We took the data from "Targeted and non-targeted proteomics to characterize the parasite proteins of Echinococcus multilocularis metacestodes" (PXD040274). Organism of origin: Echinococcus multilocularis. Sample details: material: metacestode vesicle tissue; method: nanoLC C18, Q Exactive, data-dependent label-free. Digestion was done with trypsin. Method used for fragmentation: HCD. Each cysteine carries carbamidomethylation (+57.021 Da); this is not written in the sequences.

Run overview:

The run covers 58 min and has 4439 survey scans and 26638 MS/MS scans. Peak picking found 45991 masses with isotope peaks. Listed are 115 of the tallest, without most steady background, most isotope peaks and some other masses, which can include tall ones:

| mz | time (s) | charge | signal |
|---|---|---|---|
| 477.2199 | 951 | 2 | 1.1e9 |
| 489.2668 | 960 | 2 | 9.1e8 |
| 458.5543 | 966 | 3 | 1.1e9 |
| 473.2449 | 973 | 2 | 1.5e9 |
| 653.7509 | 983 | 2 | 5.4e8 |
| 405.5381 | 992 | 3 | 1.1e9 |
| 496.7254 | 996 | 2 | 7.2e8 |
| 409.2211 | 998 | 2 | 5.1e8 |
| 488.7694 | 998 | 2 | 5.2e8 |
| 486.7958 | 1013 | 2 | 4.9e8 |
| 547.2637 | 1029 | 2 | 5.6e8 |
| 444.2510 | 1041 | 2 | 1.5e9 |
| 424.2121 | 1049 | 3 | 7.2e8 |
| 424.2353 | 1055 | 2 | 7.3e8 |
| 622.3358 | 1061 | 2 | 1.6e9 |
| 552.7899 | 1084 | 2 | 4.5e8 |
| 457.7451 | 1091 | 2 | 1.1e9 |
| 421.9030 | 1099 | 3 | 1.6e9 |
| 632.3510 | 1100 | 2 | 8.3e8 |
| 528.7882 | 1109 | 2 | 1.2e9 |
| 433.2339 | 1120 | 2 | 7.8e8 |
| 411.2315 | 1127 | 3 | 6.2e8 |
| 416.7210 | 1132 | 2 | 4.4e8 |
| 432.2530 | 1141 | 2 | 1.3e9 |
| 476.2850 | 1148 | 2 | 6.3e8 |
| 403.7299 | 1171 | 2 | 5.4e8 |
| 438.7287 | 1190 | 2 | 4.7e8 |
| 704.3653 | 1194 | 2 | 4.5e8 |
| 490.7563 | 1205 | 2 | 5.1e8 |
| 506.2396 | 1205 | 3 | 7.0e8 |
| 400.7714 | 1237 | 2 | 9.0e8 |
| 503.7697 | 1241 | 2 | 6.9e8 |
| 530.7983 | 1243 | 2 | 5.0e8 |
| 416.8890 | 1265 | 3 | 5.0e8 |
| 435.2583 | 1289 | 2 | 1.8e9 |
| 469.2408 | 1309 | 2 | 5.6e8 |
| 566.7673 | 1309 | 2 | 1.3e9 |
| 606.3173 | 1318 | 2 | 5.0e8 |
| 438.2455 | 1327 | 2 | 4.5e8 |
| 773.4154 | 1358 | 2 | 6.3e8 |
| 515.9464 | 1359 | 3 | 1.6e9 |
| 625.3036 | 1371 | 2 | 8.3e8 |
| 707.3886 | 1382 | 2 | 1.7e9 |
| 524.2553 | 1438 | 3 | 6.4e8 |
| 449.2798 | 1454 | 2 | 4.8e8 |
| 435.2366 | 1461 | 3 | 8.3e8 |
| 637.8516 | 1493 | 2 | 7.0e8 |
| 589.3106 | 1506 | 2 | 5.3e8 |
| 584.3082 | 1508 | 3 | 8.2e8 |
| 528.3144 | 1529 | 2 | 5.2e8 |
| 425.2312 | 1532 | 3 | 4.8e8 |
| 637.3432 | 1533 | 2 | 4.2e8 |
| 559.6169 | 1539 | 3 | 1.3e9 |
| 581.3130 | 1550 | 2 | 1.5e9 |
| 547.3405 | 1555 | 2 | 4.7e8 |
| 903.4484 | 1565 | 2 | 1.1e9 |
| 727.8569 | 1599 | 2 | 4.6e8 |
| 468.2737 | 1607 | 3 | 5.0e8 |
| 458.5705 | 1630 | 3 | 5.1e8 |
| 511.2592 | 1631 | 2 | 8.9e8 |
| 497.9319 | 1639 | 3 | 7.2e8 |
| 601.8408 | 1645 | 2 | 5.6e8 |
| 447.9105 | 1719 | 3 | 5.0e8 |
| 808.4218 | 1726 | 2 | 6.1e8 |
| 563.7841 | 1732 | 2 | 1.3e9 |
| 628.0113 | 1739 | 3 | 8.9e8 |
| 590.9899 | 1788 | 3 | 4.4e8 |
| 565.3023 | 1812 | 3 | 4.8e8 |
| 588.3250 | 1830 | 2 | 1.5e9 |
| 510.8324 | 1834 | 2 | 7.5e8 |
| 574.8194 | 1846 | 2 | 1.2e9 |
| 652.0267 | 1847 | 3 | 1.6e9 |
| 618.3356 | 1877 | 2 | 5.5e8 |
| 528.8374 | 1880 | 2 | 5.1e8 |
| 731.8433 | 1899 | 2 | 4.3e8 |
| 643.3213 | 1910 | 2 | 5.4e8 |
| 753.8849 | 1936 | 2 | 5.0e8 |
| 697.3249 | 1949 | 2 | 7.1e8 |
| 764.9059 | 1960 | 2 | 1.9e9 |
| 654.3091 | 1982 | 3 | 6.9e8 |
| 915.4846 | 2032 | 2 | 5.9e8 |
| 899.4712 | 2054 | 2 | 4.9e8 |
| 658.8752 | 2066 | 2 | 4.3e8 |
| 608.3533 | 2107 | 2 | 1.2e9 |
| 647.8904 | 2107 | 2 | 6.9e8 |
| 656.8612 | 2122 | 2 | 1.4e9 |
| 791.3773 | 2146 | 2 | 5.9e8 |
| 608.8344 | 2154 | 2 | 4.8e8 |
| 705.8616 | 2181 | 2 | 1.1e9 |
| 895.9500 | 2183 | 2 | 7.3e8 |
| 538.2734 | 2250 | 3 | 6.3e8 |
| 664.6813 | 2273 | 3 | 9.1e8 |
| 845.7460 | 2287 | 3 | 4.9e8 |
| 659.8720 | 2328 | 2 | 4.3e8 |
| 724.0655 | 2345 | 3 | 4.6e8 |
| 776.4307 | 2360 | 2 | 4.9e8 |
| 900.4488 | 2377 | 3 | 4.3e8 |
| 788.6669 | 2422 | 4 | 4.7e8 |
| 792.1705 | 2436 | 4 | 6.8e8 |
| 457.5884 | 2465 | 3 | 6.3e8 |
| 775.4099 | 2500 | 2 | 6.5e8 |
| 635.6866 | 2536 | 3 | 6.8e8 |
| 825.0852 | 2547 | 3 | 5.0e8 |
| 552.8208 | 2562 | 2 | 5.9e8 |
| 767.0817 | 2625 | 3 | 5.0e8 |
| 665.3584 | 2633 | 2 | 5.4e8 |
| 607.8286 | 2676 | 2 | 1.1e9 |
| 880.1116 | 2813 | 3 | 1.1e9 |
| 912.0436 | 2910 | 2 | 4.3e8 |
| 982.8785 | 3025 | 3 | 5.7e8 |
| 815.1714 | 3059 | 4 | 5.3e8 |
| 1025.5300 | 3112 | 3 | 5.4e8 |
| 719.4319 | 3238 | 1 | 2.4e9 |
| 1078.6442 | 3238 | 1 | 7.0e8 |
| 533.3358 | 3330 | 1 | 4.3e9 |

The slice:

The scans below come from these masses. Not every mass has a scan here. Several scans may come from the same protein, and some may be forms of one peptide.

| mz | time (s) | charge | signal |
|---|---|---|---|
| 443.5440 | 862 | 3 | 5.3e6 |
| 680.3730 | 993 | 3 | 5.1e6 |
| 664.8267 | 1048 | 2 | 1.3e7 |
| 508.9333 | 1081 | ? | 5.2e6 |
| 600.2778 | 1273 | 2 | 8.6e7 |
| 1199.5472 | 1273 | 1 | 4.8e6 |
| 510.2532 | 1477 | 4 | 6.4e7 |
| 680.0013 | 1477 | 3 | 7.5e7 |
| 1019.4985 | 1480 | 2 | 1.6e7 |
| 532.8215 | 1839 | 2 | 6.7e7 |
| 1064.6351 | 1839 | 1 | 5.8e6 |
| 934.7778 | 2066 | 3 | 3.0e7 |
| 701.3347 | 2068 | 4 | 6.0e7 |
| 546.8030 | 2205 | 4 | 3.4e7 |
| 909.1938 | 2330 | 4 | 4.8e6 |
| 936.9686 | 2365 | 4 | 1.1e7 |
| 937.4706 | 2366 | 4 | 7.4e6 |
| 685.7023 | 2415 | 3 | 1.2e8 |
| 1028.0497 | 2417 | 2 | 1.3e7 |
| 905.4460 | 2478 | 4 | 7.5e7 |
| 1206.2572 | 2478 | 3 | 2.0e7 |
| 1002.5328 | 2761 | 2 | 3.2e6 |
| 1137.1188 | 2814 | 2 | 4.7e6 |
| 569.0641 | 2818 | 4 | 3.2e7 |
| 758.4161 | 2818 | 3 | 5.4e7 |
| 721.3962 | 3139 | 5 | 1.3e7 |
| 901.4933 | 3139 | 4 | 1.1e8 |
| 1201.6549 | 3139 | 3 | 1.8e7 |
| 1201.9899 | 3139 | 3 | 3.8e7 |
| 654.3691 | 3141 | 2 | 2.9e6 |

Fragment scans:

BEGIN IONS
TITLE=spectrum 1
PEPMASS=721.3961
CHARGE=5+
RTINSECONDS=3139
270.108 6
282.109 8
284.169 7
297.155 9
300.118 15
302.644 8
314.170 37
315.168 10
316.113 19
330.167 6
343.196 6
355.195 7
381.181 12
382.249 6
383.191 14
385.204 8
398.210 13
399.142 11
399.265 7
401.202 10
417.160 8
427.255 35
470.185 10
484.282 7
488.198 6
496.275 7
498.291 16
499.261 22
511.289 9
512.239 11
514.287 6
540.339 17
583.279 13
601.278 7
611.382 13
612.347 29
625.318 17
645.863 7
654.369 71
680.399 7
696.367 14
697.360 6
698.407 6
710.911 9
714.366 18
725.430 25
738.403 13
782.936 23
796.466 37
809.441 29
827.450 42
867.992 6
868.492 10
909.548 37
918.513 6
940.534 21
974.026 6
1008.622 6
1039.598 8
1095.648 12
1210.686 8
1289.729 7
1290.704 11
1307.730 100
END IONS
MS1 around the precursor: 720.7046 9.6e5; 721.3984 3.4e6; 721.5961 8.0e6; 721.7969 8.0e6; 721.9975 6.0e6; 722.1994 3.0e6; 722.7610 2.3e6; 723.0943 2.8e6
Annotation:
284.169: y2 +HK
398.210: y3 +N
499.261: y4 +T
612.347: y5 +L
725.430: y6 +L
796.466: y7 +A
909.548: y8 +L
1008.622: y9 +V
1095.648: y10 +S
1210.686: y11 +D
1307.730: y12 +P
654.369: y12^2
710.911: y13^2 +I
782.936: y15^2 +GS
867.992: y17^2 +GI
918.513: y18^2 +T
314.170: b3 +IAE
427.255: b4 +L
540.339: b5 +I
611.382: b6 +A
698.407: b7 +S
827.450: b8 +E
940.534: b9 +L
1039.598: b10 +V
1289.729: y12-H2O
1290.704: y12-NH3
645.863: y12-NH3^2
974.026: y19-NH3^2
680.399: b7-H2O
809.441: b8-H2O
282.109: internal PDS-H2O
300.118: internal PDS
315.168: internal GIGS
316.113: internal ADE
330.167: internal SEL
343.196: internal TLQ
355.195: internal GSIP
401.202: internal IASE
417.160: internal DEAT
868.492: y17^2+i
Best match: IAELIASELVADEATLQTGIGSIPDSVLALLTNHK
ID confidence: high, 99%
From: Acetyl coenzyme A hydrolase transferase (EmuJ_001087900, A0A068YM40)

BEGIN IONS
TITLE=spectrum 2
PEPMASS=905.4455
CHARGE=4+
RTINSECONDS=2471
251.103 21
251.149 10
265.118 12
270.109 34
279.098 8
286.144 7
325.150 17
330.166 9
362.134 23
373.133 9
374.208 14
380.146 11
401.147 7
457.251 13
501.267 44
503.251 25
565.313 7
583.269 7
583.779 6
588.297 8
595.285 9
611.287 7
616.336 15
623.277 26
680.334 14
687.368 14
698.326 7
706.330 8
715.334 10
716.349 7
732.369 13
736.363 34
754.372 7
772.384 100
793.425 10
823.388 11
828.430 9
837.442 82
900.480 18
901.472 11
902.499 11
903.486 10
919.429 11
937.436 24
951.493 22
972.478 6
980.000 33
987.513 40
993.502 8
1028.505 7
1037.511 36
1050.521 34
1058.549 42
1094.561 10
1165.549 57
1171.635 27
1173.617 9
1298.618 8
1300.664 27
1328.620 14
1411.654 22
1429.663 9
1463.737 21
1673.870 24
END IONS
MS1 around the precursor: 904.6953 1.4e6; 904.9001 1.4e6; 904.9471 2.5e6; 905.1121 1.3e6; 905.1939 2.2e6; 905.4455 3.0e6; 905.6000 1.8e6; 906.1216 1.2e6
Annotation:
501.267: y4
588.297: y5 +S
772.384: y7 +PS
900.480: y8 +K
987.513: y9 +S
1058.549: y10 +A
1171.635: y11 +L
1300.664: y12 +E
1463.737: y13 +Y
732.369: y13^2
1673.870: y15 +PL
837.442: y15^2
951.493: y17^2 +PM
980.000: y18^2 +G
1037.511: y19^2 +D
373.133: b4
623.277: b6 +IH
736.363: b7 +I
823.388: b8 +S
937.436: b9 +N
1050.521: b10 +I
1165.549: b11 +D
1328.620: b12 +Y
1429.663: b13 +T
715.334: b13^2
286.144: y5-NH3^2
754.372: y7-H2O
828.430: y15-H2O^2
1028.505: y19-H2O^2
919.429: b9-H2O
1411.654: b13-H2O
706.330: b13-H2O^2
595.285: a6
251.103: internal DY-CO
251.149: internal IH
265.118: internal YT
270.109: internal DGP
279.098: internal DY
330.166: internal TID
362.134: internal DYT-H2O
374.208: internal PLY
380.146: internal DYT
401.147: internal DGPM
503.251: internal PLYE
616.336: internal PLYEL
687.368: internal PLYELA
Best match: GDAEIHISNIDYTIDGPMPLYELASKPSSPQEK as its M+3 isotope
ID confidence: high, 99%
From: Acetyl coenzyme A hydrolase transferase (EmuJ_001087900, A0A068YM40)

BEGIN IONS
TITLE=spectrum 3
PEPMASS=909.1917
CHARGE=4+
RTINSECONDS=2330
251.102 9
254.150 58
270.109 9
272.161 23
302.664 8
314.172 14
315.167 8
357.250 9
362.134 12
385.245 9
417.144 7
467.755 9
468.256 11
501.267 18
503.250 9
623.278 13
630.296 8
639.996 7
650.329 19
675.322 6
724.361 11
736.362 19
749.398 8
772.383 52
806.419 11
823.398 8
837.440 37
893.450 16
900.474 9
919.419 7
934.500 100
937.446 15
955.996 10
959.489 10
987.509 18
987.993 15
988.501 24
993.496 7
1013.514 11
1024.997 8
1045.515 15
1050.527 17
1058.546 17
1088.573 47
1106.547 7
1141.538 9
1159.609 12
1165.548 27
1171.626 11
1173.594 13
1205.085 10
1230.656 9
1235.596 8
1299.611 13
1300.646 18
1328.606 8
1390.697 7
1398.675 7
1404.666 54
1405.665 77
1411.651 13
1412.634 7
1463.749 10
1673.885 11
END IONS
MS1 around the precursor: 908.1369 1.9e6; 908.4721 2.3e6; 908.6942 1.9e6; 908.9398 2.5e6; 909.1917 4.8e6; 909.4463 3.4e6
Annotation:
501.267: y4
675.322: y6 +SS
772.383: y7 +P
900.474: y8 +K
987.509: y9 +S
1058.546: y10 +A
1171.626: y11 +L
1463.749: y13 +YE
1673.885: y15 +PL
837.440: y15^2
959.489: y17^2 +PM(+15.99)
639.996: y17^3
987.993: y18^2 +G
1045.515: y19^2 +D
623.278: b6
736.362: b7 +I
823.398: b8 +S
937.446: b9 +N
1050.527: b10 +I
1165.548: b11 +D
1328.606: b12 +Y
955.996: y18-CH4SO^2
1013.514: y19-CH4SO^2
919.419: b9-H2O
1411.651: b13-H2O
1412.634: b13-NH3
254.150: internal LAS-H2O
270.109: internal DGP
272.161: internal LAS
314.172: internal AEI
315.167: internal ISN
417.144: internal DGPM(+15.99)
503.250: internal PLYE
988.501: y18^2+i
Best match: GDAEIHISNIDYTIDGPM(+15.99)PLYELASKPSSPQEK as its M+2 isotope
ID confidence: high, 99%
From: Acetyl coenzyme A hydrolase transferase (EmuJ_001087900, A0A068YM40)

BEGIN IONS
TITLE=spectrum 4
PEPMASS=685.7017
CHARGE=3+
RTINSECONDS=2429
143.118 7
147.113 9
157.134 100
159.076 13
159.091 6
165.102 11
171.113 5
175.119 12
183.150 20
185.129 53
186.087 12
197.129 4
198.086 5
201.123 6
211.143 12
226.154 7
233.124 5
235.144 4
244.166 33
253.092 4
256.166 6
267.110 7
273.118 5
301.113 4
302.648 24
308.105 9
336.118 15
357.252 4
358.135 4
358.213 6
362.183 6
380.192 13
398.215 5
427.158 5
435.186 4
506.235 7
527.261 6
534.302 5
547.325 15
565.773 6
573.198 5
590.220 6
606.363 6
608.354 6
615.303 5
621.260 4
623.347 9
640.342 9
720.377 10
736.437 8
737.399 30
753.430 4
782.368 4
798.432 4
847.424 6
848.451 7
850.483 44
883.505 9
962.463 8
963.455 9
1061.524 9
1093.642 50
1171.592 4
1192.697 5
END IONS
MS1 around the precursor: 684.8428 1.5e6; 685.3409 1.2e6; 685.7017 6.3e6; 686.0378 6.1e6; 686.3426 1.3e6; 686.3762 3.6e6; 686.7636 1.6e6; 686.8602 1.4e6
Annotation:
147.113: y1 +K
244.166: y2 +P
357.252: y3 +I
623.347: y5 +HE
736.437: y6 +L
883.505: y7 +F
1093.642: y9 +PI
547.325: y9^2
185.129: b2 +AI
256.166: b3 +A
962.463: b10
226.154: y2-H2O
157.134: a2
159.076: internal AS
183.150: internal PI-CO
186.087: internal GQ
197.129: internal VP
211.143: internal PI
267.110: internal HE
273.118: internal SGQ
301.113: internal QGD
336.118: internal GDY
358.135: internal GQGD
358.213: internal PIF
362.183: internal LHE-H2O
380.192: internal LHE
435.186: internal GDYV
527.261: internal FLHE
608.354: internal PIFLH
737.399: internal PIFLHE
Best match: AIASGQGDYVPIFLHEIPK
ID confidence: high, 99%
From: Acetyl coenzyme A hydrolase transferase (EmuJ_001087900, A0A068YM40)

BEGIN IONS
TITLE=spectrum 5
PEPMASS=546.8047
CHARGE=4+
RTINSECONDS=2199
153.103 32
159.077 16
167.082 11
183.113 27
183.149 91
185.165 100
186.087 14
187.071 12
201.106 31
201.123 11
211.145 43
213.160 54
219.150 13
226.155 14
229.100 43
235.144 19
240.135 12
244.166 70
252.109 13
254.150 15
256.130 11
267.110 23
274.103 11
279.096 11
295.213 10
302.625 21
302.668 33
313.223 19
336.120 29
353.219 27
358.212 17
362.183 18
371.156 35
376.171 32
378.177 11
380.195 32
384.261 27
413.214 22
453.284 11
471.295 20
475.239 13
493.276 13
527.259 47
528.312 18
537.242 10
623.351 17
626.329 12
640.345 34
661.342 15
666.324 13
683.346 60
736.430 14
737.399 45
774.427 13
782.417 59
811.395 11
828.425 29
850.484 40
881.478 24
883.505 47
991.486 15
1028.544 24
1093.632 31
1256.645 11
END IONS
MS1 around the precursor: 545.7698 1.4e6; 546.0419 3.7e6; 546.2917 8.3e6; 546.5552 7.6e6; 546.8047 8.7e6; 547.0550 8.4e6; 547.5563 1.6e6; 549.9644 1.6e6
Annotation:
244.166: y2 +PK
623.351: y5 +HEI
736.430: y6 +L
883.505: y7 +F
1093.632: y9 +PI
313.223: b3 +KAI
384.261: b4 +A
471.295: b5 +S
528.312: b6 +G
828.425: b9 +QGD
991.486: b10 +Y
226.155: y2-H2O
183.113: b2-NH3
295.213: b3-H2O
453.284: b5-H2O
811.395: b9-NH3
336.120: internal GDY
358.212: internal PIF
362.183: internal LHE-H2O
380.195: internal LHE
493.276: internal LHEI
527.259: internal FLHE
737.399: internal PIFLHE
Best match: KAIASGQGDYVPIFLHEIPK as its M+1 isotope
ID confidence: high, 99%
From: Acetyl coenzyme A hydrolase transferase (EmuJ_001087900, A0A068YM40)

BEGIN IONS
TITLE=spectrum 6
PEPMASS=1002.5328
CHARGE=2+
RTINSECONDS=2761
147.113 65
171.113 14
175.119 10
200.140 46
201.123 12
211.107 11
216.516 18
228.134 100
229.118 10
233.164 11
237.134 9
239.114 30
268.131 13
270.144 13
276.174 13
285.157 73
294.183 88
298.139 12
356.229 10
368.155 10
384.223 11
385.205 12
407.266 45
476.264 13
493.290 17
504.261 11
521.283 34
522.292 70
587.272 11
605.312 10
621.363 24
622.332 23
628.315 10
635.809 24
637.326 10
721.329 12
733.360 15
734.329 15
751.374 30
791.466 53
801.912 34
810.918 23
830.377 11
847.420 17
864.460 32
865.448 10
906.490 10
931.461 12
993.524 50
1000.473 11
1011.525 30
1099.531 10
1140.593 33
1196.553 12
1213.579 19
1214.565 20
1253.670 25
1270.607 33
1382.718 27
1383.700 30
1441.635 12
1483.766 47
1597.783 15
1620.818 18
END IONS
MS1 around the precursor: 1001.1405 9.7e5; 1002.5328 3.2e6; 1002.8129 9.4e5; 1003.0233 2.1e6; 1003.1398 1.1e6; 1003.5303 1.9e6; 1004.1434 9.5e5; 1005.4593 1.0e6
Annotation:
147.113: y1 +K
294.183: y2 +F
407.266: y3 +L
522.292: y4 +D
621.363: y5 +V
791.466: y7 +GL
906.490: y8 +D
993.524: y9 +S
1140.593: y10 +F
1253.670: y11 +L
1382.718: y12 +E
1483.766: y13 +T
1620.818: y14 +H
810.918: y14^2
228.134: b2 +NL
285.157: b3 +G
384.223: b4 +V
521.283: b5 +H
622.332: b6 +T
751.374: b7 +E
864.460: b8 +L
1011.525: b9 +F
1213.579: b11 +SD
1270.607: b12 +G
635.809: b12^2
1383.700: b13 +L
1597.783: b15 +VD
801.912: y14-H2O^2
211.107: b2-NH3
268.131: b3-NH3
504.261: b5-NH3
605.312: b6-NH3
733.360: b7-H2O
847.420: b8-NH3
1196.553: b11-NH3
200.140: a2
356.229: a4
493.290: a5
171.113: internal LG
201.123: internal DL-CO
229.118: internal DL
237.134: internal VH
239.114: internal HT
368.155: internal HTE
Best match: NLGVHTELFSDGLVDLFK
ID confidence: fairly high, 90%
From: Acetyl coenzyme A hydrolase transferase (EmuJ_001087900, A0A068YM40)

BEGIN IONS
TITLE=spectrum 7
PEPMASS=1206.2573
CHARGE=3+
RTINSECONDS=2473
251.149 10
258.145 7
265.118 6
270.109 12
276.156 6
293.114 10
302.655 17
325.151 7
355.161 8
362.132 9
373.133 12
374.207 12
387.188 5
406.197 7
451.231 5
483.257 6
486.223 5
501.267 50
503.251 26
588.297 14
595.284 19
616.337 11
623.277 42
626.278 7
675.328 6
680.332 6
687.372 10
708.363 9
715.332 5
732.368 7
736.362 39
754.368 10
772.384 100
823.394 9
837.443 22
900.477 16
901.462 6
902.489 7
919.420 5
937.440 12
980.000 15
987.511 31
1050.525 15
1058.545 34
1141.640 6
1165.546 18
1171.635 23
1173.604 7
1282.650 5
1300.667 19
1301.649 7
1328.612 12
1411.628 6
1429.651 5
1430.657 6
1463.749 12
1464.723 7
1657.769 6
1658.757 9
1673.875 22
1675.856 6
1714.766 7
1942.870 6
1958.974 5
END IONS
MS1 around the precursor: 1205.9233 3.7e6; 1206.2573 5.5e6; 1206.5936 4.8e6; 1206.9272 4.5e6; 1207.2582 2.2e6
Annotation:
276.156: y2 +EK
501.267: y4 +PQ
588.297: y5 +S
675.328: y6 +S
772.384: y7 +P
900.477: y8 +K
987.511: y9 +S
1058.545: y10 +A
1171.635: y11 +L
1300.667: y12 +E
1463.749: y13 +Y
732.368: y13^2
1673.875: y15 +PL
837.443: y15^2
1958.974: y18 +GPM
980.000: y18^2
373.133: b4
486.223: b5 +I
623.277: b6 +H
736.362: b7 +I
823.394: b8 +S
937.440: b9 +N
1050.525: b10 +I
1165.546: b11 +D
1328.612: b12 +Y
1429.651: b13 +T
715.332: b13^2
1657.769: b15 +ID
1714.766: b16 +G
1942.870: b18 +PM
258.145: y2-H2O
387.188: y3-NH3
483.257: y4-H2O
754.368: y7-H2O
1282.650: y12-H2O
919.420: b9-H2O
1411.628: b13-H2O
595.284: a6
708.363: a7
251.149: internal IH
265.118: internal YT
270.109: internal DGP
293.114: internal YE
355.161: internal PQE
374.207: internal PLY
406.197: internal LYE
451.231: internal AEIH
503.251: internal PLYE
616.337: internal PLYEL
626.278: internal PSSPQE
687.372: internal PLYELA
1430.657: b13+i
Best match: GDAEIHISNIDYTIDGPMPLYELASKPSSPQEK as its M+1 isotope
ID confidence: high, 99%
From: Acetyl coenzyme A hydrolase transferase (EmuJ_001087900, A0A068YM40)

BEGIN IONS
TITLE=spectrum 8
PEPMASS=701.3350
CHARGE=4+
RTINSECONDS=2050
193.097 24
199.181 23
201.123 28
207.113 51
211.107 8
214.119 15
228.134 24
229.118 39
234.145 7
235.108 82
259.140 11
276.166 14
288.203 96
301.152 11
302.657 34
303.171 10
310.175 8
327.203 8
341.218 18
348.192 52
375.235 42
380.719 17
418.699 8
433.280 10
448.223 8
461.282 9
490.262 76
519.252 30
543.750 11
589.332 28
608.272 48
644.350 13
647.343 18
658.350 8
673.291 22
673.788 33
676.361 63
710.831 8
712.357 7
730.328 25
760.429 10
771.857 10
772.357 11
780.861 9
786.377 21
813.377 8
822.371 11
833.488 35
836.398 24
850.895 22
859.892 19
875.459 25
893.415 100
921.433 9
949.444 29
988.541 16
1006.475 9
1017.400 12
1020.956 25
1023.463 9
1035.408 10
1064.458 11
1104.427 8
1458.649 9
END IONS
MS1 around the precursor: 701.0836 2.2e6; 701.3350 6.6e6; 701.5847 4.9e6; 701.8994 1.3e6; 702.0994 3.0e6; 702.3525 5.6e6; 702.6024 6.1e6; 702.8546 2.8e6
Annotation:
276.166: y2 +TR
375.235: y3 +V
490.262: y4 +D
589.332: y5 +V
676.361: y6 +S
836.398: y7 +C
418.699: y7^2
893.415: y8 +G
1020.956: y18^2
1064.458: y19^2 +S
235.108: b2 +YA
348.192: b3 +L
259.140: y2-NH3
658.350: y6-H2O
207.113: a2
201.123: internal SI
214.119: internal NV
228.134: internal IN
301.152: internal NVS
327.203: internal INV
341.218: internal LIN
Best match: YALINVSPPDHHGFCSIGCSVDVTR as its M+1 isotope
ID confidence: high, 98%
From: Acetyl coenzyme A hydrolase transferase (EmuJ_001087900, A0A068YM40)

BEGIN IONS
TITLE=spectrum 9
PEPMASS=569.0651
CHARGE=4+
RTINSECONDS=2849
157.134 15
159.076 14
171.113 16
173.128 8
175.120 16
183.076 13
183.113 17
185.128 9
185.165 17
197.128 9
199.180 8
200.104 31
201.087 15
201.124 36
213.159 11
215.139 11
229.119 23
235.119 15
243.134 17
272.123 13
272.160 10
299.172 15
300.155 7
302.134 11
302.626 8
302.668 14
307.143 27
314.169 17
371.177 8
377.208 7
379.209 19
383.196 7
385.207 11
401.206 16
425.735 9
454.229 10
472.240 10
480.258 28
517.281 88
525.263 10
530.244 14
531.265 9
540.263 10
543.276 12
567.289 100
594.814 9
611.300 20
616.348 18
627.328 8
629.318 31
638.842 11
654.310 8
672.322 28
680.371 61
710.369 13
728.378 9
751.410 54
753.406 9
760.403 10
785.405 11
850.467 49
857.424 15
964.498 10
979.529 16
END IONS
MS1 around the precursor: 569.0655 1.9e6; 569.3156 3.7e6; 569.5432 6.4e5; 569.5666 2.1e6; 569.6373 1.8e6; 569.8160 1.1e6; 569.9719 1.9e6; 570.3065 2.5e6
Annotation:
307.143: y2 +CK
517.281: y4 +PL
616.348: y5 +V
753.406: y6 +H
377.208: y6^2
850.467: y7 +P
425.735: y7^2
964.498: y8 +N
638.842: y11^2 +AQI
159.076: b2 +SA
272.160: b3 +L
401.206: b4 +E
472.240: b5 +A
543.276: b6 +A
672.322: b7 +E
785.405: b8 +I
594.814: y10-NH3^2
383.196: b4-H2O
454.229: b5-H2O
525.263: b6-H2O
654.310: b7-H2O
272.123: internal EAA
299.172: internal VAQ
314.169: internal ALE
371.177: internal PLC
385.207: internal ALEA
Best match: SALEAAEIIVAQINPHVPLCK
ID confidence: high, 99%
From: Acetyl coenzyme A hydrolase transferase (EmuJ_001087900, A0A068YM40)
Likely co-fragmented peptide: EVVTEAVEVAISTGFR (3+, m/z 569.64): y1 175.120, b2 229.119, y3 379.209, y4 480.258, y5 567.289, b6 629.318, y6 680.371, b7 728.378, y7 751.410, b8 857.424

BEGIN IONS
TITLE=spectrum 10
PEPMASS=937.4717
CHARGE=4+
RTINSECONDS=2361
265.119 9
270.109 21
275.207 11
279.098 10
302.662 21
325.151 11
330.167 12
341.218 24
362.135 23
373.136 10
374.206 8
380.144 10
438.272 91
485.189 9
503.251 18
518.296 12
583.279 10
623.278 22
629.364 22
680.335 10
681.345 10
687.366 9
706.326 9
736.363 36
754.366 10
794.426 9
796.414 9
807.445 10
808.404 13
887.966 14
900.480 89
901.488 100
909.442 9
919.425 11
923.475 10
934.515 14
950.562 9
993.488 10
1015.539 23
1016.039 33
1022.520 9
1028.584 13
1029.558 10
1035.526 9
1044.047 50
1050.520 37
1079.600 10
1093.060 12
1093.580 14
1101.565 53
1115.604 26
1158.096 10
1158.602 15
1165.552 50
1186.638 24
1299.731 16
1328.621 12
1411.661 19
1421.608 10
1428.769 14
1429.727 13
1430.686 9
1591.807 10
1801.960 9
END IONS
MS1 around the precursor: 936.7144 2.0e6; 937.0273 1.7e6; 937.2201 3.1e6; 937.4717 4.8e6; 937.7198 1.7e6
Annotation:
275.207: y2 +KK
629.364: y5 +PQE
900.480: y8 +PSS
1028.584: y9 +K
1115.604: y10 +S
1186.638: y11 +A
1299.731: y12 +L
1428.769: y13 +E
1591.807: y14 +Y
796.414: y14^2
1801.960: y16 +PL
901.488: y16^2
1015.539: y18^2 +PM
1044.047: y19^2 +G
1101.565: y20^2 +D
1158.096: y21^2 +I
373.136: b4
623.278: b6 +IH
736.363: b7 +I
1050.520: b10 +SNI
1165.552: b11 +D
583.279: b11^2
1328.621: b12 +Y
1035.526: y19-NH3^2
1093.060: y20-NH3^2
919.425: b9-H2O
1411.661: b13-H2O
706.326: b13-H2O^2
265.119: internal YT
270.109: internal DGP
279.098: internal DY
330.167: internal TID
362.135: internal DYT-H2O
374.206: internal PLY
380.144: internal DYT
503.251: internal PLYE
1016.039: y18^2+i
1158.602: y21^2+i
Best match: GDAEIHISNIDYTIDGPMPLYELASKPSSPQEKK as its M+3 isotope
ID confidence: high, 99%
From: Acetyl coenzyme A hydrolase transferase (EmuJ_001087900, A0A068YM40)

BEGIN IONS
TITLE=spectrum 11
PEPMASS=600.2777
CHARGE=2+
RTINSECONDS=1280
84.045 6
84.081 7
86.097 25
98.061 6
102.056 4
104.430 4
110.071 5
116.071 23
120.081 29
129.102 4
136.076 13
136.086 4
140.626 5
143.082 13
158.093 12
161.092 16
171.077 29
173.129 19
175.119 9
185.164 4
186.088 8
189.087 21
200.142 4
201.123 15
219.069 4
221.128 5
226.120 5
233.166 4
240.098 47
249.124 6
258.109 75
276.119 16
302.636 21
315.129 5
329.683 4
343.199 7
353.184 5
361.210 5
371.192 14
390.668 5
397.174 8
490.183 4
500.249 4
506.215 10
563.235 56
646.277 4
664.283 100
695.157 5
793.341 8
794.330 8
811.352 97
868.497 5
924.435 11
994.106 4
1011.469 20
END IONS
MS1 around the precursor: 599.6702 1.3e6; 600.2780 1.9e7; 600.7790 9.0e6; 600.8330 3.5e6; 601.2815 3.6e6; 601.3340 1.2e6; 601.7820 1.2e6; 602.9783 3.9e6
Annotation:
175.119: y1 +R
506.215: y4 +GNC
563.235: y5 +G
664.283: y6 +T
811.352: y7 +F
924.435: y8 +L
1011.469: y9 +S
189.087: b2 +ST
276.119: b3 +S
158.093: y1-NH3
646.277: y6-H2O
793.341: y7-H2O
794.330: y7-NH3
397.174: y7-H2O^2
171.077: b2-H2O
258.109: b3-H2O
371.192: b4-H2O
161.092: a2
173.129: internal SL-CO
201.123: internal SL
221.128: internal FT-CO
249.124: internal FT
86.097: imm L/I
120.081: imm F
Best match: STSLFTGGNCR
ID confidence: high, 99%
From: Acetyl coenzyme A hydrolase transferase (EmuJ_001087900, A0A068YM40)

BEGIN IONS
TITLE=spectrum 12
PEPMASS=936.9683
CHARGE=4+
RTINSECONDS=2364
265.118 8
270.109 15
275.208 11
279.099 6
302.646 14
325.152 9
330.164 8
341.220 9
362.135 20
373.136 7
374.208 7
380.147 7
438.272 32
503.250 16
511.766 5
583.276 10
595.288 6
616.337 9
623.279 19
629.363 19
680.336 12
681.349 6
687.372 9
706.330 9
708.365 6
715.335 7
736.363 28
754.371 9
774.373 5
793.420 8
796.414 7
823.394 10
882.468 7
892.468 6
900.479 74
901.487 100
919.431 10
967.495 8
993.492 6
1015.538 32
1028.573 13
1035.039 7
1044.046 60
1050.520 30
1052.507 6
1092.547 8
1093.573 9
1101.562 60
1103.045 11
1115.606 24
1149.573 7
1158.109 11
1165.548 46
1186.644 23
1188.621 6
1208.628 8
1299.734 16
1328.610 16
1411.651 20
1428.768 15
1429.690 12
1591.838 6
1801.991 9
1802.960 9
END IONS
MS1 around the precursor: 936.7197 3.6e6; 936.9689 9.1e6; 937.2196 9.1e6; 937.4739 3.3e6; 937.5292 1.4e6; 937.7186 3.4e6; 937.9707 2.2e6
Annotation:
275.208: y2 +KK
629.363: y5 +PQE
900.479: y8 +PSS
1028.573: y9 +K
1115.606: y10 +S
1186.644: y11 +A
1299.734: y12 +L
1428.768: y13 +E
1591.838: y14 +Y
796.414: y14^2
901.487: y16^2 +PL
1015.538: y18^2 +PM
1044.046: y19^2 +G
1101.562: y20^2 +D
1158.109: y21^2 +I
1208.628: y22^2 +T
373.136: b4
623.279: b6 +IH
736.363: b7 +I
823.394: b8 +S
1050.520: b10 +NI
1165.548: b11 +D
583.276: b11^2
1328.610: b12 +Y
715.335: b13^2 +T
882.468: y8-H2O
1035.039: y19-H2O^2
1092.547: y20-H2O^2
919.431: b9-H2O
1411.651: b13-H2O
706.330: b13-H2O^2
595.288: a6
708.365: a7
265.118: internal YT
270.109: internal DGP
279.099: internal DY
330.164: internal TID
362.135: internal DYT-H2O
374.208: internal PLY
380.147: internal DYT
503.250: internal PLYE
616.337: internal PLYEL
687.372: internal PLYELA
Best match: GDAEIHISNIDYTIDGPMPLYELASKPSSPQEKK as its M+1 isotope
ID confidence: high, 99%
From: Acetyl coenzyme A hydrolase transferase (EmuJ_001087900, A0A068YM40)

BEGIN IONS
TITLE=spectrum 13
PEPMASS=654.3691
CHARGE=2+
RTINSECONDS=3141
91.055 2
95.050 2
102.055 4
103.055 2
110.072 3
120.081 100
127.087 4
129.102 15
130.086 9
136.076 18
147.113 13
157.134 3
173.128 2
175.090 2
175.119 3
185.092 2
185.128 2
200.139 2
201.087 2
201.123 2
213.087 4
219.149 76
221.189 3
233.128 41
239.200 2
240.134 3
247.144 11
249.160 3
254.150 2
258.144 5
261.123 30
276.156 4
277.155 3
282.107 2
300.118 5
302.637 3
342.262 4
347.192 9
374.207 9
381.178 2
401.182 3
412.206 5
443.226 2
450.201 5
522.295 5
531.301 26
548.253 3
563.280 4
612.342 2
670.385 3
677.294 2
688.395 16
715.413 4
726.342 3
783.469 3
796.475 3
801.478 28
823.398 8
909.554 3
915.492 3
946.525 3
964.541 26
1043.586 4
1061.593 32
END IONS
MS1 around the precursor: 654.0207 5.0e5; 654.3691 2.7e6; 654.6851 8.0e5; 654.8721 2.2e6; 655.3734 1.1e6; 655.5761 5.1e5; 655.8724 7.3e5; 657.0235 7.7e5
Relative to scan 1, the neutral mass is about 2295.22 Da lighter. The two peak together, so the shorter may have broken off the longer in the ion source. The peaks in common include that scan's y5, y7 and y8.
Annotation:
147.113: y1 +K
612.342: y5
796.475: y7 +AL
909.554: y8 +L
213.087: b2 +PD
300.118: b3 +S
129.102: y1-H2O
130.086: y1-NH3
282.107: b3-H2O
381.178: b4-H2O
185.092: a2
110.072: imm H
Best match: PDSVLALLTNHK
ID confidence: medium, 75%
From: Acetyl coenzyme A hydrolase transferase (EmuJ_001087900, A0A068YM40), if the peptide is right

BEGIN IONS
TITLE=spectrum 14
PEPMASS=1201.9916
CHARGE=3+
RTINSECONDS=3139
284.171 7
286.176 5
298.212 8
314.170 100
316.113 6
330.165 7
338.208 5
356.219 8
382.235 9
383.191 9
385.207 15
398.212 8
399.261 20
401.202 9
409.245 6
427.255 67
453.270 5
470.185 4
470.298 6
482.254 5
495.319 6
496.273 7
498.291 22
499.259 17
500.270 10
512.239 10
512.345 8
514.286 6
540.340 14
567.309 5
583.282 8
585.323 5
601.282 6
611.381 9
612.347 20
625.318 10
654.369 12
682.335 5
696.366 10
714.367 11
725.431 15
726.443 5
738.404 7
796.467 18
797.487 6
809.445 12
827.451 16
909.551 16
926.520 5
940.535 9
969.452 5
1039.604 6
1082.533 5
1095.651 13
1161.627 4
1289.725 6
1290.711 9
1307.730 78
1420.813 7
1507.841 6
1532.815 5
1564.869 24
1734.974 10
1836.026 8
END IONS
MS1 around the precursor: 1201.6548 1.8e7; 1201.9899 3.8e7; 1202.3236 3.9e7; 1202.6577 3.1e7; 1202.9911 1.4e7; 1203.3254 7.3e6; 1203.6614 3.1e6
Annotation:
284.171: y2 +HK
398.212: y3 +N
499.259: y4 +T
612.347: y5 +L
725.431: y6 +L
796.467: y7 +A
909.551: y8 +L
1095.651: y10 +SV
1307.730: y12 +PD
654.369: y12^2
1420.813: y13 +I
1507.841: y14 +S
1564.869: y15 +G
1734.974: y17 +GI
1836.026: y18 +T
314.170: b3 +IAE
427.255: b4 +L
540.340: b5 +I
611.381: b6 +A
827.451: b8 +SE
940.535: b9 +L
1039.604: b10 +V
1289.725: y12-H2O
1290.711: y12-NH3
409.245: b4-H2O
809.445: b8-H2O
286.176: a3
399.261: a4
512.345: a5
298.212: internal LIA
316.113: internal ADE
330.165: internal SEL
338.208: internal ELI-H2O
356.219: internal ELI
401.202: internal IASE
Best match: IAELIASELVADEATLQTGIGSIPDSVLALLTNHK as its M+1 isotope
ID confidence: high, 98%
From: Acetyl coenzyme A hydrolase transferase (EmuJ_001087900, A0A068YM40)

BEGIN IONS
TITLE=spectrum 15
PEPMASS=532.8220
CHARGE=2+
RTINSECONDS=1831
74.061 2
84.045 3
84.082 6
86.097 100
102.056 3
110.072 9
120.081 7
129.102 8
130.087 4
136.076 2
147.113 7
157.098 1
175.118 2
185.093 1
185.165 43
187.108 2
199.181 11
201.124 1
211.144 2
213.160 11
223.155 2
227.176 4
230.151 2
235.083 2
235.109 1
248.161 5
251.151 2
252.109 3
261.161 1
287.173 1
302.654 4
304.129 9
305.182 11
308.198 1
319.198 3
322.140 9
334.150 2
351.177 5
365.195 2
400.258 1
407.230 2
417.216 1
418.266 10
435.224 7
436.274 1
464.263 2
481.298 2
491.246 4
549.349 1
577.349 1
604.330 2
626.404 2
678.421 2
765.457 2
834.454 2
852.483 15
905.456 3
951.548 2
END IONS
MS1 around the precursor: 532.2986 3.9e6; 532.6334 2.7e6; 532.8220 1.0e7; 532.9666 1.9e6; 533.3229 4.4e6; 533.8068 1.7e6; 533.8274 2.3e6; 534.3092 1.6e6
Annotation:
147.113: y1 +K
248.161: y2 +T
305.182: y3 +G
418.266: y4 +I
678.421: y6 +FI
765.457: y7 +S
852.483: y8 +S
951.548: y9 +V
213.160: b2 +IV
129.102: y1-H2O
130.087: y1-NH3
230.151: y2-H2O
287.173: y3-H2O
400.258: y4-H2O
185.165: a2
187.108: internal VS
199.181: internal II-CO
227.176: internal II
235.109: internal SF
261.161: internal FI
304.129: internal SSF-H2O
322.140: internal SSF
435.224: internal SSFI
74.061: imm T
84.082: imm K-NH3
86.097: imm L/I
120.081: imm F
Best match: IVSSFIIGTK
ID confidence: high, 99%
From: Acetyl coenzyme A hydrolase transferase (EmuJ_001087900, A0A068YM40)

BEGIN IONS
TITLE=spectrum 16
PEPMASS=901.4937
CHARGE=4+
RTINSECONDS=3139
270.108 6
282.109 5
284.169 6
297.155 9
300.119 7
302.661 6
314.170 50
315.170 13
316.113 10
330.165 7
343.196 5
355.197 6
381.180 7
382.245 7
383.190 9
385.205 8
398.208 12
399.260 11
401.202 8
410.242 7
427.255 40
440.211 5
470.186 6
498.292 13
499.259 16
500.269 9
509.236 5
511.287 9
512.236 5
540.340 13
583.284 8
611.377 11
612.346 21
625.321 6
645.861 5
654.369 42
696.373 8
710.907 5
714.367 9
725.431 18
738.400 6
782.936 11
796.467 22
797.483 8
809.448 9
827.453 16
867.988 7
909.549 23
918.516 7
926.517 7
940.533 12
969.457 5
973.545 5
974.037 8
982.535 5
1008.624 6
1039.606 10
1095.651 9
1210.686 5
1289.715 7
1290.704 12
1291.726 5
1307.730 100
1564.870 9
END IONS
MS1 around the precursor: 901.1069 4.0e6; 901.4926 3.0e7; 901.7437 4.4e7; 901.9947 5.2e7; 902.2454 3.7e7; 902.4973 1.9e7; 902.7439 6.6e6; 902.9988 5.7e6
The same neutral mass as scan 1, at another charge and at about the same time. Shared peaks include scan 1's y10, y11, y12, y12^2, y13^2, y15^2, y17^2 and y18^2.
Annotation:
284.169: y2 +HK
398.208: y3 +N
499.259: y4 +T
612.346: y5 +L
725.431: y6 +L
796.467: y7 +A
909.549: y8 +L
1008.624: y9 +V
1095.651: y10 +S
1210.686: y11 +D
1307.730: y12 +P
654.369: y12^2
710.907: y13^2 +I
1564.870: y15 +GS
782.936: y15^2
867.988: y17^2 +GI
918.516: y18^2 +T
982.535: y19^2 +Q
314.170: b3 +IAE
427.255: b4 +L
540.340: b5 +I
611.377: b6 +A
827.453: b8 +SE
940.533: b9 +L
1039.606: b10 +V
1289.715: y12-H2O
1290.704: y12-NH3
645.861: y12-NH3^2
973.545: y19-H2O^2
974.037: y19-NH3^2
809.448: b8-H2O
399.260: a4
282.109: internal PDS-H2O
300.119: internal PDS
316.113: internal ADE
330.165: internal SEL
343.196: internal TLQ
355.197: internal GSIP
401.202: internal IASE
Best match: IAELIASELVADEATLQTGIGSIPDSVLALLTNHK
ID confidence: high, 99%
From: Acetyl coenzyme A hydrolase transferase (EmuJ_001087900, A0A068YM40)

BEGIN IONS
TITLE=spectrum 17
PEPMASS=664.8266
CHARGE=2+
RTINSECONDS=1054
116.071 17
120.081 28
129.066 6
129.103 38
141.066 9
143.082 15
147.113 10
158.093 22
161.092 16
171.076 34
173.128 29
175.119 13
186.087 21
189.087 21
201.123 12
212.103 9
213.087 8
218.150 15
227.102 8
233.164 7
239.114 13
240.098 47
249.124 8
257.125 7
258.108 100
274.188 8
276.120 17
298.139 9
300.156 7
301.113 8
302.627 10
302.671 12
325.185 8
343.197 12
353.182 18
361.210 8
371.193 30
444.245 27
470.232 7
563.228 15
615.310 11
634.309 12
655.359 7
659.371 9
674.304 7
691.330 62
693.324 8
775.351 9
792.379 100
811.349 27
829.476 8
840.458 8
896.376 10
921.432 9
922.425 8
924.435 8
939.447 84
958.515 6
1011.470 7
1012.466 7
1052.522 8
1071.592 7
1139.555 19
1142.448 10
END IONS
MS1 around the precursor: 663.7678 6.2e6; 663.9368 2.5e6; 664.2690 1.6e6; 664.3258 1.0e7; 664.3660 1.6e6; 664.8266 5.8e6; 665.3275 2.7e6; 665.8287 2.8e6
Annotation:
147.113: y1 +K
634.309: y5
691.330: y6 +G
792.379: y7 +T
939.447: y8 +F
470.232: y8^2
1052.522: y9 +L
1139.555: y10 +S
189.087: b2 +ST
276.120: b3 +S
129.103: y1-H2O
674.304: y6-NH3
775.351: y7-NH3
921.432: y8-H2O
922.425: y8-NH3
171.076: b2-H2O
258.108: b3-H2O
371.193: b4-H2O
161.092: a2
173.128: internal SL-CO
201.123: internal SL
249.124: internal FT
120.081: imm F
Best match: STSLFTGGNCRK as its M+1 isotope
ID confidence: high, 99%
From: Acetyl coenzyme A hydrolase transferase (EmuJ_001087900, A0A068YM40)

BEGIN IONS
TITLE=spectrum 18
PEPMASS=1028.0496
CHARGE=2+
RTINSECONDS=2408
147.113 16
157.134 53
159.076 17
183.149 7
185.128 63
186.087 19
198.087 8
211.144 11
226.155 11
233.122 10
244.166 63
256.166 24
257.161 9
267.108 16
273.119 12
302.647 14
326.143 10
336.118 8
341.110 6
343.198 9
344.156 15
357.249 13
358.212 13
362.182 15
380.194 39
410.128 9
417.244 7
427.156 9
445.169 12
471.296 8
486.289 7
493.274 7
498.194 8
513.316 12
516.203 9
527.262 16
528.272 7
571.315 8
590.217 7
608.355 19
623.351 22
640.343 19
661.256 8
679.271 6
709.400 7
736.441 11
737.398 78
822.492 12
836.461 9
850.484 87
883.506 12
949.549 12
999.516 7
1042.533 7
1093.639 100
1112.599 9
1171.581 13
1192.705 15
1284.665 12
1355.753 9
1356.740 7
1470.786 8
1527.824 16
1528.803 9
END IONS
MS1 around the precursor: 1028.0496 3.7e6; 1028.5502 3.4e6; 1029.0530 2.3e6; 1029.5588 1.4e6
The same neutral mass as scan 4, at another charge and at about the same time. The peaks in common include scan 4's b3, y1, y2, y3, y5, y6, y7 and y9.
Annotation:
147.113: y1 +K
244.166: y2 +P
357.249: y3 +I
486.289: y4 +E
623.351: y5 +H
736.441: y6 +L
883.506: y7 +F
1093.639: y9 +PI
1192.705: y10 +V
1355.753: y11 +Y
1470.786: y12 +D
1527.824: y13 +G
185.128: b2 +AI
256.166: b3 +A
343.198: b4 +S
528.272: b6 +GQ
226.155: y2-H2O
157.134: a2
159.076: internal AS
183.149: internal PI-CO
186.087: internal GQ
211.144: internal PI
267.108: internal HE
273.119: internal SGQ
336.118: internal GDY
344.156: internal ASGQ
358.212: internal PIF
362.182: internal LHE-H2O
380.194: internal LHE
471.296: internal PIFL
493.274: internal LHEI
527.262: internal FLHE
608.355: internal PIFLH
737.398: internal PIFLHE
Best match: AIASGQGDYVPIFLHEIPK
ID confidence: high, 99%
From: Acetyl coenzyme A hydrolase transferase (EmuJ_001087900, A0A068YM40)

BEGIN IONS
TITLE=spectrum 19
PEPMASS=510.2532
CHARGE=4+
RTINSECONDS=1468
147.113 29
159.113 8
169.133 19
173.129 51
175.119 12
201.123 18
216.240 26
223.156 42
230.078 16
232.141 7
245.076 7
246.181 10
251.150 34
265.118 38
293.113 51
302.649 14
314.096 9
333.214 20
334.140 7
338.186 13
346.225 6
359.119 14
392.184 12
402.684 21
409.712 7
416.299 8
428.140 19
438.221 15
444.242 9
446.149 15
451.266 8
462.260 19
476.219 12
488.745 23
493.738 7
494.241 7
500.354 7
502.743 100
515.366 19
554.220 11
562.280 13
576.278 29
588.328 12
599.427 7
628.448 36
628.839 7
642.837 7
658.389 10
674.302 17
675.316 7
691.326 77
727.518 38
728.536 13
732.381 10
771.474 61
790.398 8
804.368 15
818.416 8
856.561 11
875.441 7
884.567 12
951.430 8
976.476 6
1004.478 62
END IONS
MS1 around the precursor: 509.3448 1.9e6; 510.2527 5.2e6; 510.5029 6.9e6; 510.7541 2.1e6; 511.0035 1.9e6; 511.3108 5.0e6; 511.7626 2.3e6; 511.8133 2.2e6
Annotation:
147.113: y1 +K
246.181: y2 +V
333.214: y3 +S
462.260: y4 +E
691.326: y6 +ND
790.398: y7 +V
675.316: y12^2
201.123: b2 +TV
338.186: b3 +H
451.266: b4 +I
588.328: b5 +H
818.416: b7 +TE
409.712: b7^2
875.441: b8 +G
438.221: b8^2
1004.478: b9 +E
502.743: b9^2
576.278: b10^2 +F
444.242: y4-H2O
674.302: y6-NH3
493.738: b9-H2O^2
173.129: a2
223.156: internal HI-CO
230.078: internal ND
245.076: internal DE
251.150: internal HI
334.140: internal GEF
359.119: internal NDE
446.149: internal NDES
494.241: b9-H2O^2+i
Best match: TVHIHTEGEFPVNDESVK
ID confidence: high, 99%
From: Acetyl coenzyme A hydrolase transferase (EmuJ_001087900, A0A068YM40)

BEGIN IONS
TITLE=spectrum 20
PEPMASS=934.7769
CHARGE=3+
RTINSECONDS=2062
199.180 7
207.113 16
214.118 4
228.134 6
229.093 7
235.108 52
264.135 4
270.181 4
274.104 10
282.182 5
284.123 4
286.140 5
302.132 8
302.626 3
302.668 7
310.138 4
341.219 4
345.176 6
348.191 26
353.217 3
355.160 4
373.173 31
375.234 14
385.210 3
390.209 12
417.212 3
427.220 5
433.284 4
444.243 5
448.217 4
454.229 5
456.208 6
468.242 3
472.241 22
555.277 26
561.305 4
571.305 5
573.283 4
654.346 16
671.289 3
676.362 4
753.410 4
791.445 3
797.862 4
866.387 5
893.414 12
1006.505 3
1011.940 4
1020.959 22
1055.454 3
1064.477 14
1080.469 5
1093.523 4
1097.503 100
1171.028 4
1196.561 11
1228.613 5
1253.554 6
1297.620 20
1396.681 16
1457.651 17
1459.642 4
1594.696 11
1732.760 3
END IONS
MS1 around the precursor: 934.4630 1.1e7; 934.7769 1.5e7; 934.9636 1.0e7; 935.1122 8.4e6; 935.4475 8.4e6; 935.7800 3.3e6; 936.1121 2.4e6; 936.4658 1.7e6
Annotation:
375.234: y3 +VTR
676.362: y6 +SVD
893.414: y8 +GC
1006.505: y9 +I
1093.523: y10 +S
1253.554: y11 +C
1457.651: y13 +GF
1594.696: y14 +H
797.862: y14^2
866.387: y15^2 +H
1020.959: y18^2 +PPD
1064.477: y19^2 +S
1171.028: y21^2 +NV
235.108: b2 +YA
348.191: b3 +L
1011.940: y18-H2O^2
1055.454: y19-H2O^2
207.113: a2
284.123: internal SVD-H2O
302.132: internal SVD
310.138: internal PPD
341.219: internal LIN
Best match: YALINVSPPDHHGFCSIGCSVDVTR as its M+1 isotope
ID confidence: high, 99%
From: Acetyl coenzyme A hydrolase transferase (EmuJ_001087900, A0A068YM40)

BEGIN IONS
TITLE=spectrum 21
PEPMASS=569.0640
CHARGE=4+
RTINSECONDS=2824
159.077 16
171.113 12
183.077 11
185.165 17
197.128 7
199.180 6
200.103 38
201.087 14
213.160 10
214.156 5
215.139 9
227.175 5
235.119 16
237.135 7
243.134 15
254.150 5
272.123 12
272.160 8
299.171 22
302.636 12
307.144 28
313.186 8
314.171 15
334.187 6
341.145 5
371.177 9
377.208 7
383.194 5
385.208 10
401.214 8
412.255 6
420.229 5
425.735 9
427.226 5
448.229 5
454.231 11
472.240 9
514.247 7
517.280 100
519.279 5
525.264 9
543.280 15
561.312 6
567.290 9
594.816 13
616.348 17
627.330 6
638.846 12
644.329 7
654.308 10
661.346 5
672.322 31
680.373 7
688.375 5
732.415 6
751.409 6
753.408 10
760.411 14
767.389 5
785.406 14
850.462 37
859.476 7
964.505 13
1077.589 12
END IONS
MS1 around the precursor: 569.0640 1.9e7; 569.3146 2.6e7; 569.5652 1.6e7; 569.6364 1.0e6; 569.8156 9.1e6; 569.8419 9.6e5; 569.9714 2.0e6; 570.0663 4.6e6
Same precursor as scan 9 and at about the same time. Shared peaks include that scan's y4, y5, y6, y6^2, y7, y7^2, y8 and y11^2.
Annotation:
307.144: y2 +CK
420.229: y3 +L
517.280: y4 +P
616.348: y5 +V
753.408: y6 +H
377.208: y6^2
850.462: y7 +P
425.735: y7^2
964.505: y8 +N
1077.589: y9 +I
638.846: y11^2 +AQ
688.375: y12^2 +V
159.077: b2 +SA
272.160: b3 +L
472.240: b5 +EA
543.280: b6 +A
672.322: b7 +E
785.406: b8 +I
594.816: y10-NH3^2
254.150: b3-H2O
383.194: b4-H2O
454.231: b5-H2O
525.264: b6-H2O
654.308: b7-H2O
767.389: b8-H2O
644.329: a7
171.113: internal VA
183.077: internal EA-H2O
185.165: internal IV-CO
197.128: internal VP
199.180: internal II-CO
200.103: internal AQ
201.087: internal EA
213.160: internal IV
215.139: internal LE-CO
227.175: internal II
235.119: internal PH
237.135: internal HV
243.134: internal LE
272.123: internal EAA
299.171: internal VAQ
313.186: internal AQI
314.171: internal ALE
334.187: internal PHV
371.177: internal PLC
385.208: internal ALEA
412.255: internal IVAQ
448.229: internal NPHV
Best match: SALEAAEIIVAQINPHVPLCK
ID confidence: high, 99%
From: Acetyl coenzyme A hydrolase transferase (EmuJ_001087900, A0A068YM40)

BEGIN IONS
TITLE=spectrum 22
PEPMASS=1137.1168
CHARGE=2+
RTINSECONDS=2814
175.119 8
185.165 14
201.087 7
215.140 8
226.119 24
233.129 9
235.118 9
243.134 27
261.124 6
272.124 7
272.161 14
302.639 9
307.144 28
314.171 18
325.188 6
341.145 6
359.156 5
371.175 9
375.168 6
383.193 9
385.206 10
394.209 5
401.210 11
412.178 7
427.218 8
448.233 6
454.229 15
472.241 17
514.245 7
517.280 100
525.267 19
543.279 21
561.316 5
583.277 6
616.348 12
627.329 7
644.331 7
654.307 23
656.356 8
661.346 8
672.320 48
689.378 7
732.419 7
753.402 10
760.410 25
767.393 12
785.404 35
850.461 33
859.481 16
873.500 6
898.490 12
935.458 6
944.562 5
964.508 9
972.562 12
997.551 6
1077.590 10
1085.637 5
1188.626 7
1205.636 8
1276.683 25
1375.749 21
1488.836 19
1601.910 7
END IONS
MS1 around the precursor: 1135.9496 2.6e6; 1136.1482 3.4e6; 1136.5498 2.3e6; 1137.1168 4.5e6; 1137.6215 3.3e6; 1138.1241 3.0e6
The same neutral mass as scan 21, at another charge and at about the same time. Recurring here: scan 21's b8, y2, y4, y5, y6, y7, y8 and y9.
Annotation:
307.144: y2 +CK
517.280: y4 +PL
616.348: y5 +V
753.402: y6 +H
850.461: y7 +P
964.508: y8 +N
1077.590: y9 +I
1205.636: y10 +Q
1276.683: y11 +A
1375.749: y12 +V
1488.836: y13 +I
1601.910: y14 +I
272.161: b3 +SAL
472.241: b5 +EA
543.279: b6 +A
672.320: b7 +E
785.404: b8 +I
898.490: b9 +I
997.551: b10 +V
1188.626: y10-NH3
383.193: b4-H2O
454.229: b5-H2O
525.267: b6-H2O
654.307: b7-H2O
767.393: b8-H2O
201.087: internal EA
215.140: internal LE-CO
235.118: internal PH
243.134: internal LE
272.124: internal EAA
314.171: internal ALE
325.188: internal INP
371.175: internal PLC
385.206: internal ALEA
448.233: internal NPHV
Best match: SALEAAEIIVAQINPHVPLCK
ID confidence: high, 99%
From: Acetyl coenzyme A hydrolase transferase (EmuJ_001087900, A0A068YM40)

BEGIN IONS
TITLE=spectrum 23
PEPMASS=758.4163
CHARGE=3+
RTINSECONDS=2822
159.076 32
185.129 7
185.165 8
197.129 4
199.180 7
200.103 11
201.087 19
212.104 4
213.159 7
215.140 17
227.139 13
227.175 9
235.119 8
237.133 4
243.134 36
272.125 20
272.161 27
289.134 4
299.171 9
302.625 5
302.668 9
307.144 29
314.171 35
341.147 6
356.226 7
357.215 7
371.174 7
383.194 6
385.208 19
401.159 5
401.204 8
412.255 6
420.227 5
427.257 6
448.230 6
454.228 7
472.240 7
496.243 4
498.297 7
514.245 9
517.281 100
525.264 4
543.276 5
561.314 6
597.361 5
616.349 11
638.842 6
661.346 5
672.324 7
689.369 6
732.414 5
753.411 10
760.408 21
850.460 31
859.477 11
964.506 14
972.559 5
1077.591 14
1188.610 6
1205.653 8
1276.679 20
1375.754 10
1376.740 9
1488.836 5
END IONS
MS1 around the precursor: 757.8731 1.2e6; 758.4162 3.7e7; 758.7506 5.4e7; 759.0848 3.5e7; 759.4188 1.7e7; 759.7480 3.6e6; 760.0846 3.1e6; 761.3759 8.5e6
The same neutral mass as scan 21, at another charge and at about the same time. The peaks in common include that scan's y3, y4, y5, y6, y7, y8, y9 and y11^2.
Annotation:
307.144: y2 +CK
420.227: y3 +L
517.281: y4 +P
616.349: y5 +V
753.411: y6 +H
850.460: y7 +P
964.506: y8 +N
1077.591: y9 +I
1205.653: y10 +Q
1276.679: y11 +A
638.842: y11^2
1375.754: y12 +V
1488.836: y13 +I
159.076: b2 +SA
272.161: b3 +L
401.204: b4 +E
472.240: b5 +A
543.276: b6 +A
672.324: b7 +E
289.134: y2-H2O
1188.610: y10-NH3
383.194: b4-H2O
454.228: b5-H2O
525.264: b6-H2O
185.129: internal AL
185.165: internal IV-CO
197.129: internal VP
199.180: internal II-CO
200.103: internal AQ
201.087: internal EA
212.104: internal NP
213.159: internal IV
215.140: internal LE-CO
227.175: internal II
235.119: internal PH
237.133: internal HV
243.134: internal LE
272.125: internal EAA
299.171: internal VAQ
314.171: internal ALE
371.174: internal PLC
385.208: internal ALEA
412.255: internal IVAQ
427.257: internal AEII
448.230: internal NPHV
Best match: SALEAAEIIVAQINPHVPLCK
ID confidence: high, 99%
From: Acetyl coenzyme A hydrolase transferase (EmuJ_001087900, A0A068YM40)

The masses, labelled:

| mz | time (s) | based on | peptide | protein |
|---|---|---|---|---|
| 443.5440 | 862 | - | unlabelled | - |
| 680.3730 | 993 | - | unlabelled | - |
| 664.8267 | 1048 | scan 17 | STSLFTGGNCRK as its M+1 isotope | Acetyl coenzyme A hydrolase transferase (A0A068YM40) |
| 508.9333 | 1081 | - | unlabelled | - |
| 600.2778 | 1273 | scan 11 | STSLFTGGNCR | Acetyl coenzyme A hydrolase transferase (A0A068YM40) |
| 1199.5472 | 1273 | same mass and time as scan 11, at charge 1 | STSLFTGGNCR | Acetyl coenzyme A hydrolase transferase (A0A068YM40) |
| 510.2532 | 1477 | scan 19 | TVHIHTEGEFPVNDESVK | Acetyl coenzyme A hydrolase transferase (A0A068YM40) |
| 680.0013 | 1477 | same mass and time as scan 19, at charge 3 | TVHIHTEGEFPVNDESVK | Acetyl coenzyme A hydrolase transferase (A0A068YM40) |
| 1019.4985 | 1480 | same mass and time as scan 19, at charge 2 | TVHIHTEGEFPVNDESVK | Acetyl coenzyme A hydrolase transferase (A0A068YM40) |
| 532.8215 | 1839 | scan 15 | IVSSFIIGTK | Acetyl coenzyme A hydrolase transferase (A0A068YM40) |
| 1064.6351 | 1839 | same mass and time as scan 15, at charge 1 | IVSSFIIGTK | Acetyl coenzyme A hydrolase transferase (A0A068YM40) |
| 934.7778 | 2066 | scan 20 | YALINVSPPDHHGFCSIGCSVDVTR as its M+1 isotope | Acetyl coenzyme A hydrolase transferase (A0A068YM40) |
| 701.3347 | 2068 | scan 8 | YALINVSPPDHHGFCSIGCSVDVTR as its M+1 isotope | Acetyl coenzyme A hydrolase transferase (A0A068YM40) |
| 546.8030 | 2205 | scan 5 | KAIASGQGDYVPIFLHEIPK as its M+1 isotope | Acetyl coenzyme A hydrolase transferase (A0A068YM40) |
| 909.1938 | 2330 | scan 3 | GDAEIHISNIDYTIDGPM(+15.99)PLYELASKPSSPQEK as its M+2 isotope | Acetyl coenzyme A hydrolase transferase (A0A068YM40) |
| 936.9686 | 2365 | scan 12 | GDAEIHISNIDYTIDGPMPLYELASKPSSPQEKK as its M+1 isotope | Acetyl coenzyme A hydrolase transferase (A0A068YM40) |
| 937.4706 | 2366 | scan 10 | GDAEIHISNIDYTIDGPMPLYELASKPSSPQEKK as its M+3 isotope | Acetyl coenzyme A hydrolase transferase (A0A068YM40) |
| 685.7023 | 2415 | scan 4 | AIASGQGDYVPIFLHEIPK | Acetyl coenzyme A hydrolase transferase (A0A068YM40) |
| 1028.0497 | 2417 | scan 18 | AIASGQGDYVPIFLHEIPK | Acetyl coenzyme A hydrolase transferase (A0A068YM40) |
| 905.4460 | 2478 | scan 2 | GDAEIHISNIDYTIDGPMPLYELASKPSSPQEK as its M+3 isotope | Acetyl coenzyme A hydrolase transferase (A0A068YM40) |
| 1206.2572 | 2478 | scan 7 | GDAEIHISNIDYTIDGPMPLYELASKPSSPQEK as its M+1 isotope | Acetyl coenzyme A hydrolase transferase (A0A068YM40) |
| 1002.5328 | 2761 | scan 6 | NLGVHTELFSDGLVDLFK | Acetyl coenzyme A hydrolase transferase (A0A068YM40) |
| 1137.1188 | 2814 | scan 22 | SALEAAEIIVAQINPHVPLCK | Acetyl coenzyme A hydrolase transferase (A0A068YM40) |
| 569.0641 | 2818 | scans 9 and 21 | SALEAAEIIVAQINPHVPLCK | Acetyl coenzyme A hydrolase transferase (A0A068YM40) |
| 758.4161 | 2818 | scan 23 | SALEAAEIIVAQINPHVPLCK | Acetyl coenzyme A hydrolase transferase (A0A068YM40) |
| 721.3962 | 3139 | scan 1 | IAELIASELVADEATLQTGIGSIPDSVLALLTNHK | Acetyl coenzyme A hydrolase transferase (A0A068YM40) |
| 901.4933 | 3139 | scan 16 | IAELIASELVADEATLQTGIGSIPDSVLALLTNHK | Acetyl coenzyme A hydrolase transferase (A0A068YM40) |
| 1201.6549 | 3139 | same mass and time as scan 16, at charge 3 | IAELIASELVADEATLQTGIGSIPDSVLALLTNHK | Acetyl coenzyme A hydrolase transferase (A0A068YM40) |
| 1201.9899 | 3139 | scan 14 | IAELIASELVADEATLQTGIGSIPDSVLALLTNHK as its M+1 isotope | Acetyl coenzyme A hydrolase transferase (A0A068YM40) |
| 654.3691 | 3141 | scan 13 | PDSVLALLTNHK (uncertain) | Acetyl coenzyme A hydrolase transferase (A0A068YM40), if the peptide is right |

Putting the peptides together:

- Scans 1, 2, 3, 4, 5, 6, 7, 8, 9, 10, 11, 12, 14, 15, 16, 17, 18, 19, 20, 21, 22 and 23: 12 peptides of Acetyl coenzyme A hydrolase transferase (EmuJ_001087900, A0A068YM40). These scans cover residues 87-104, 109-139, 150-282 and 298-307 of its 506 residues. Scan 13 may belong here too.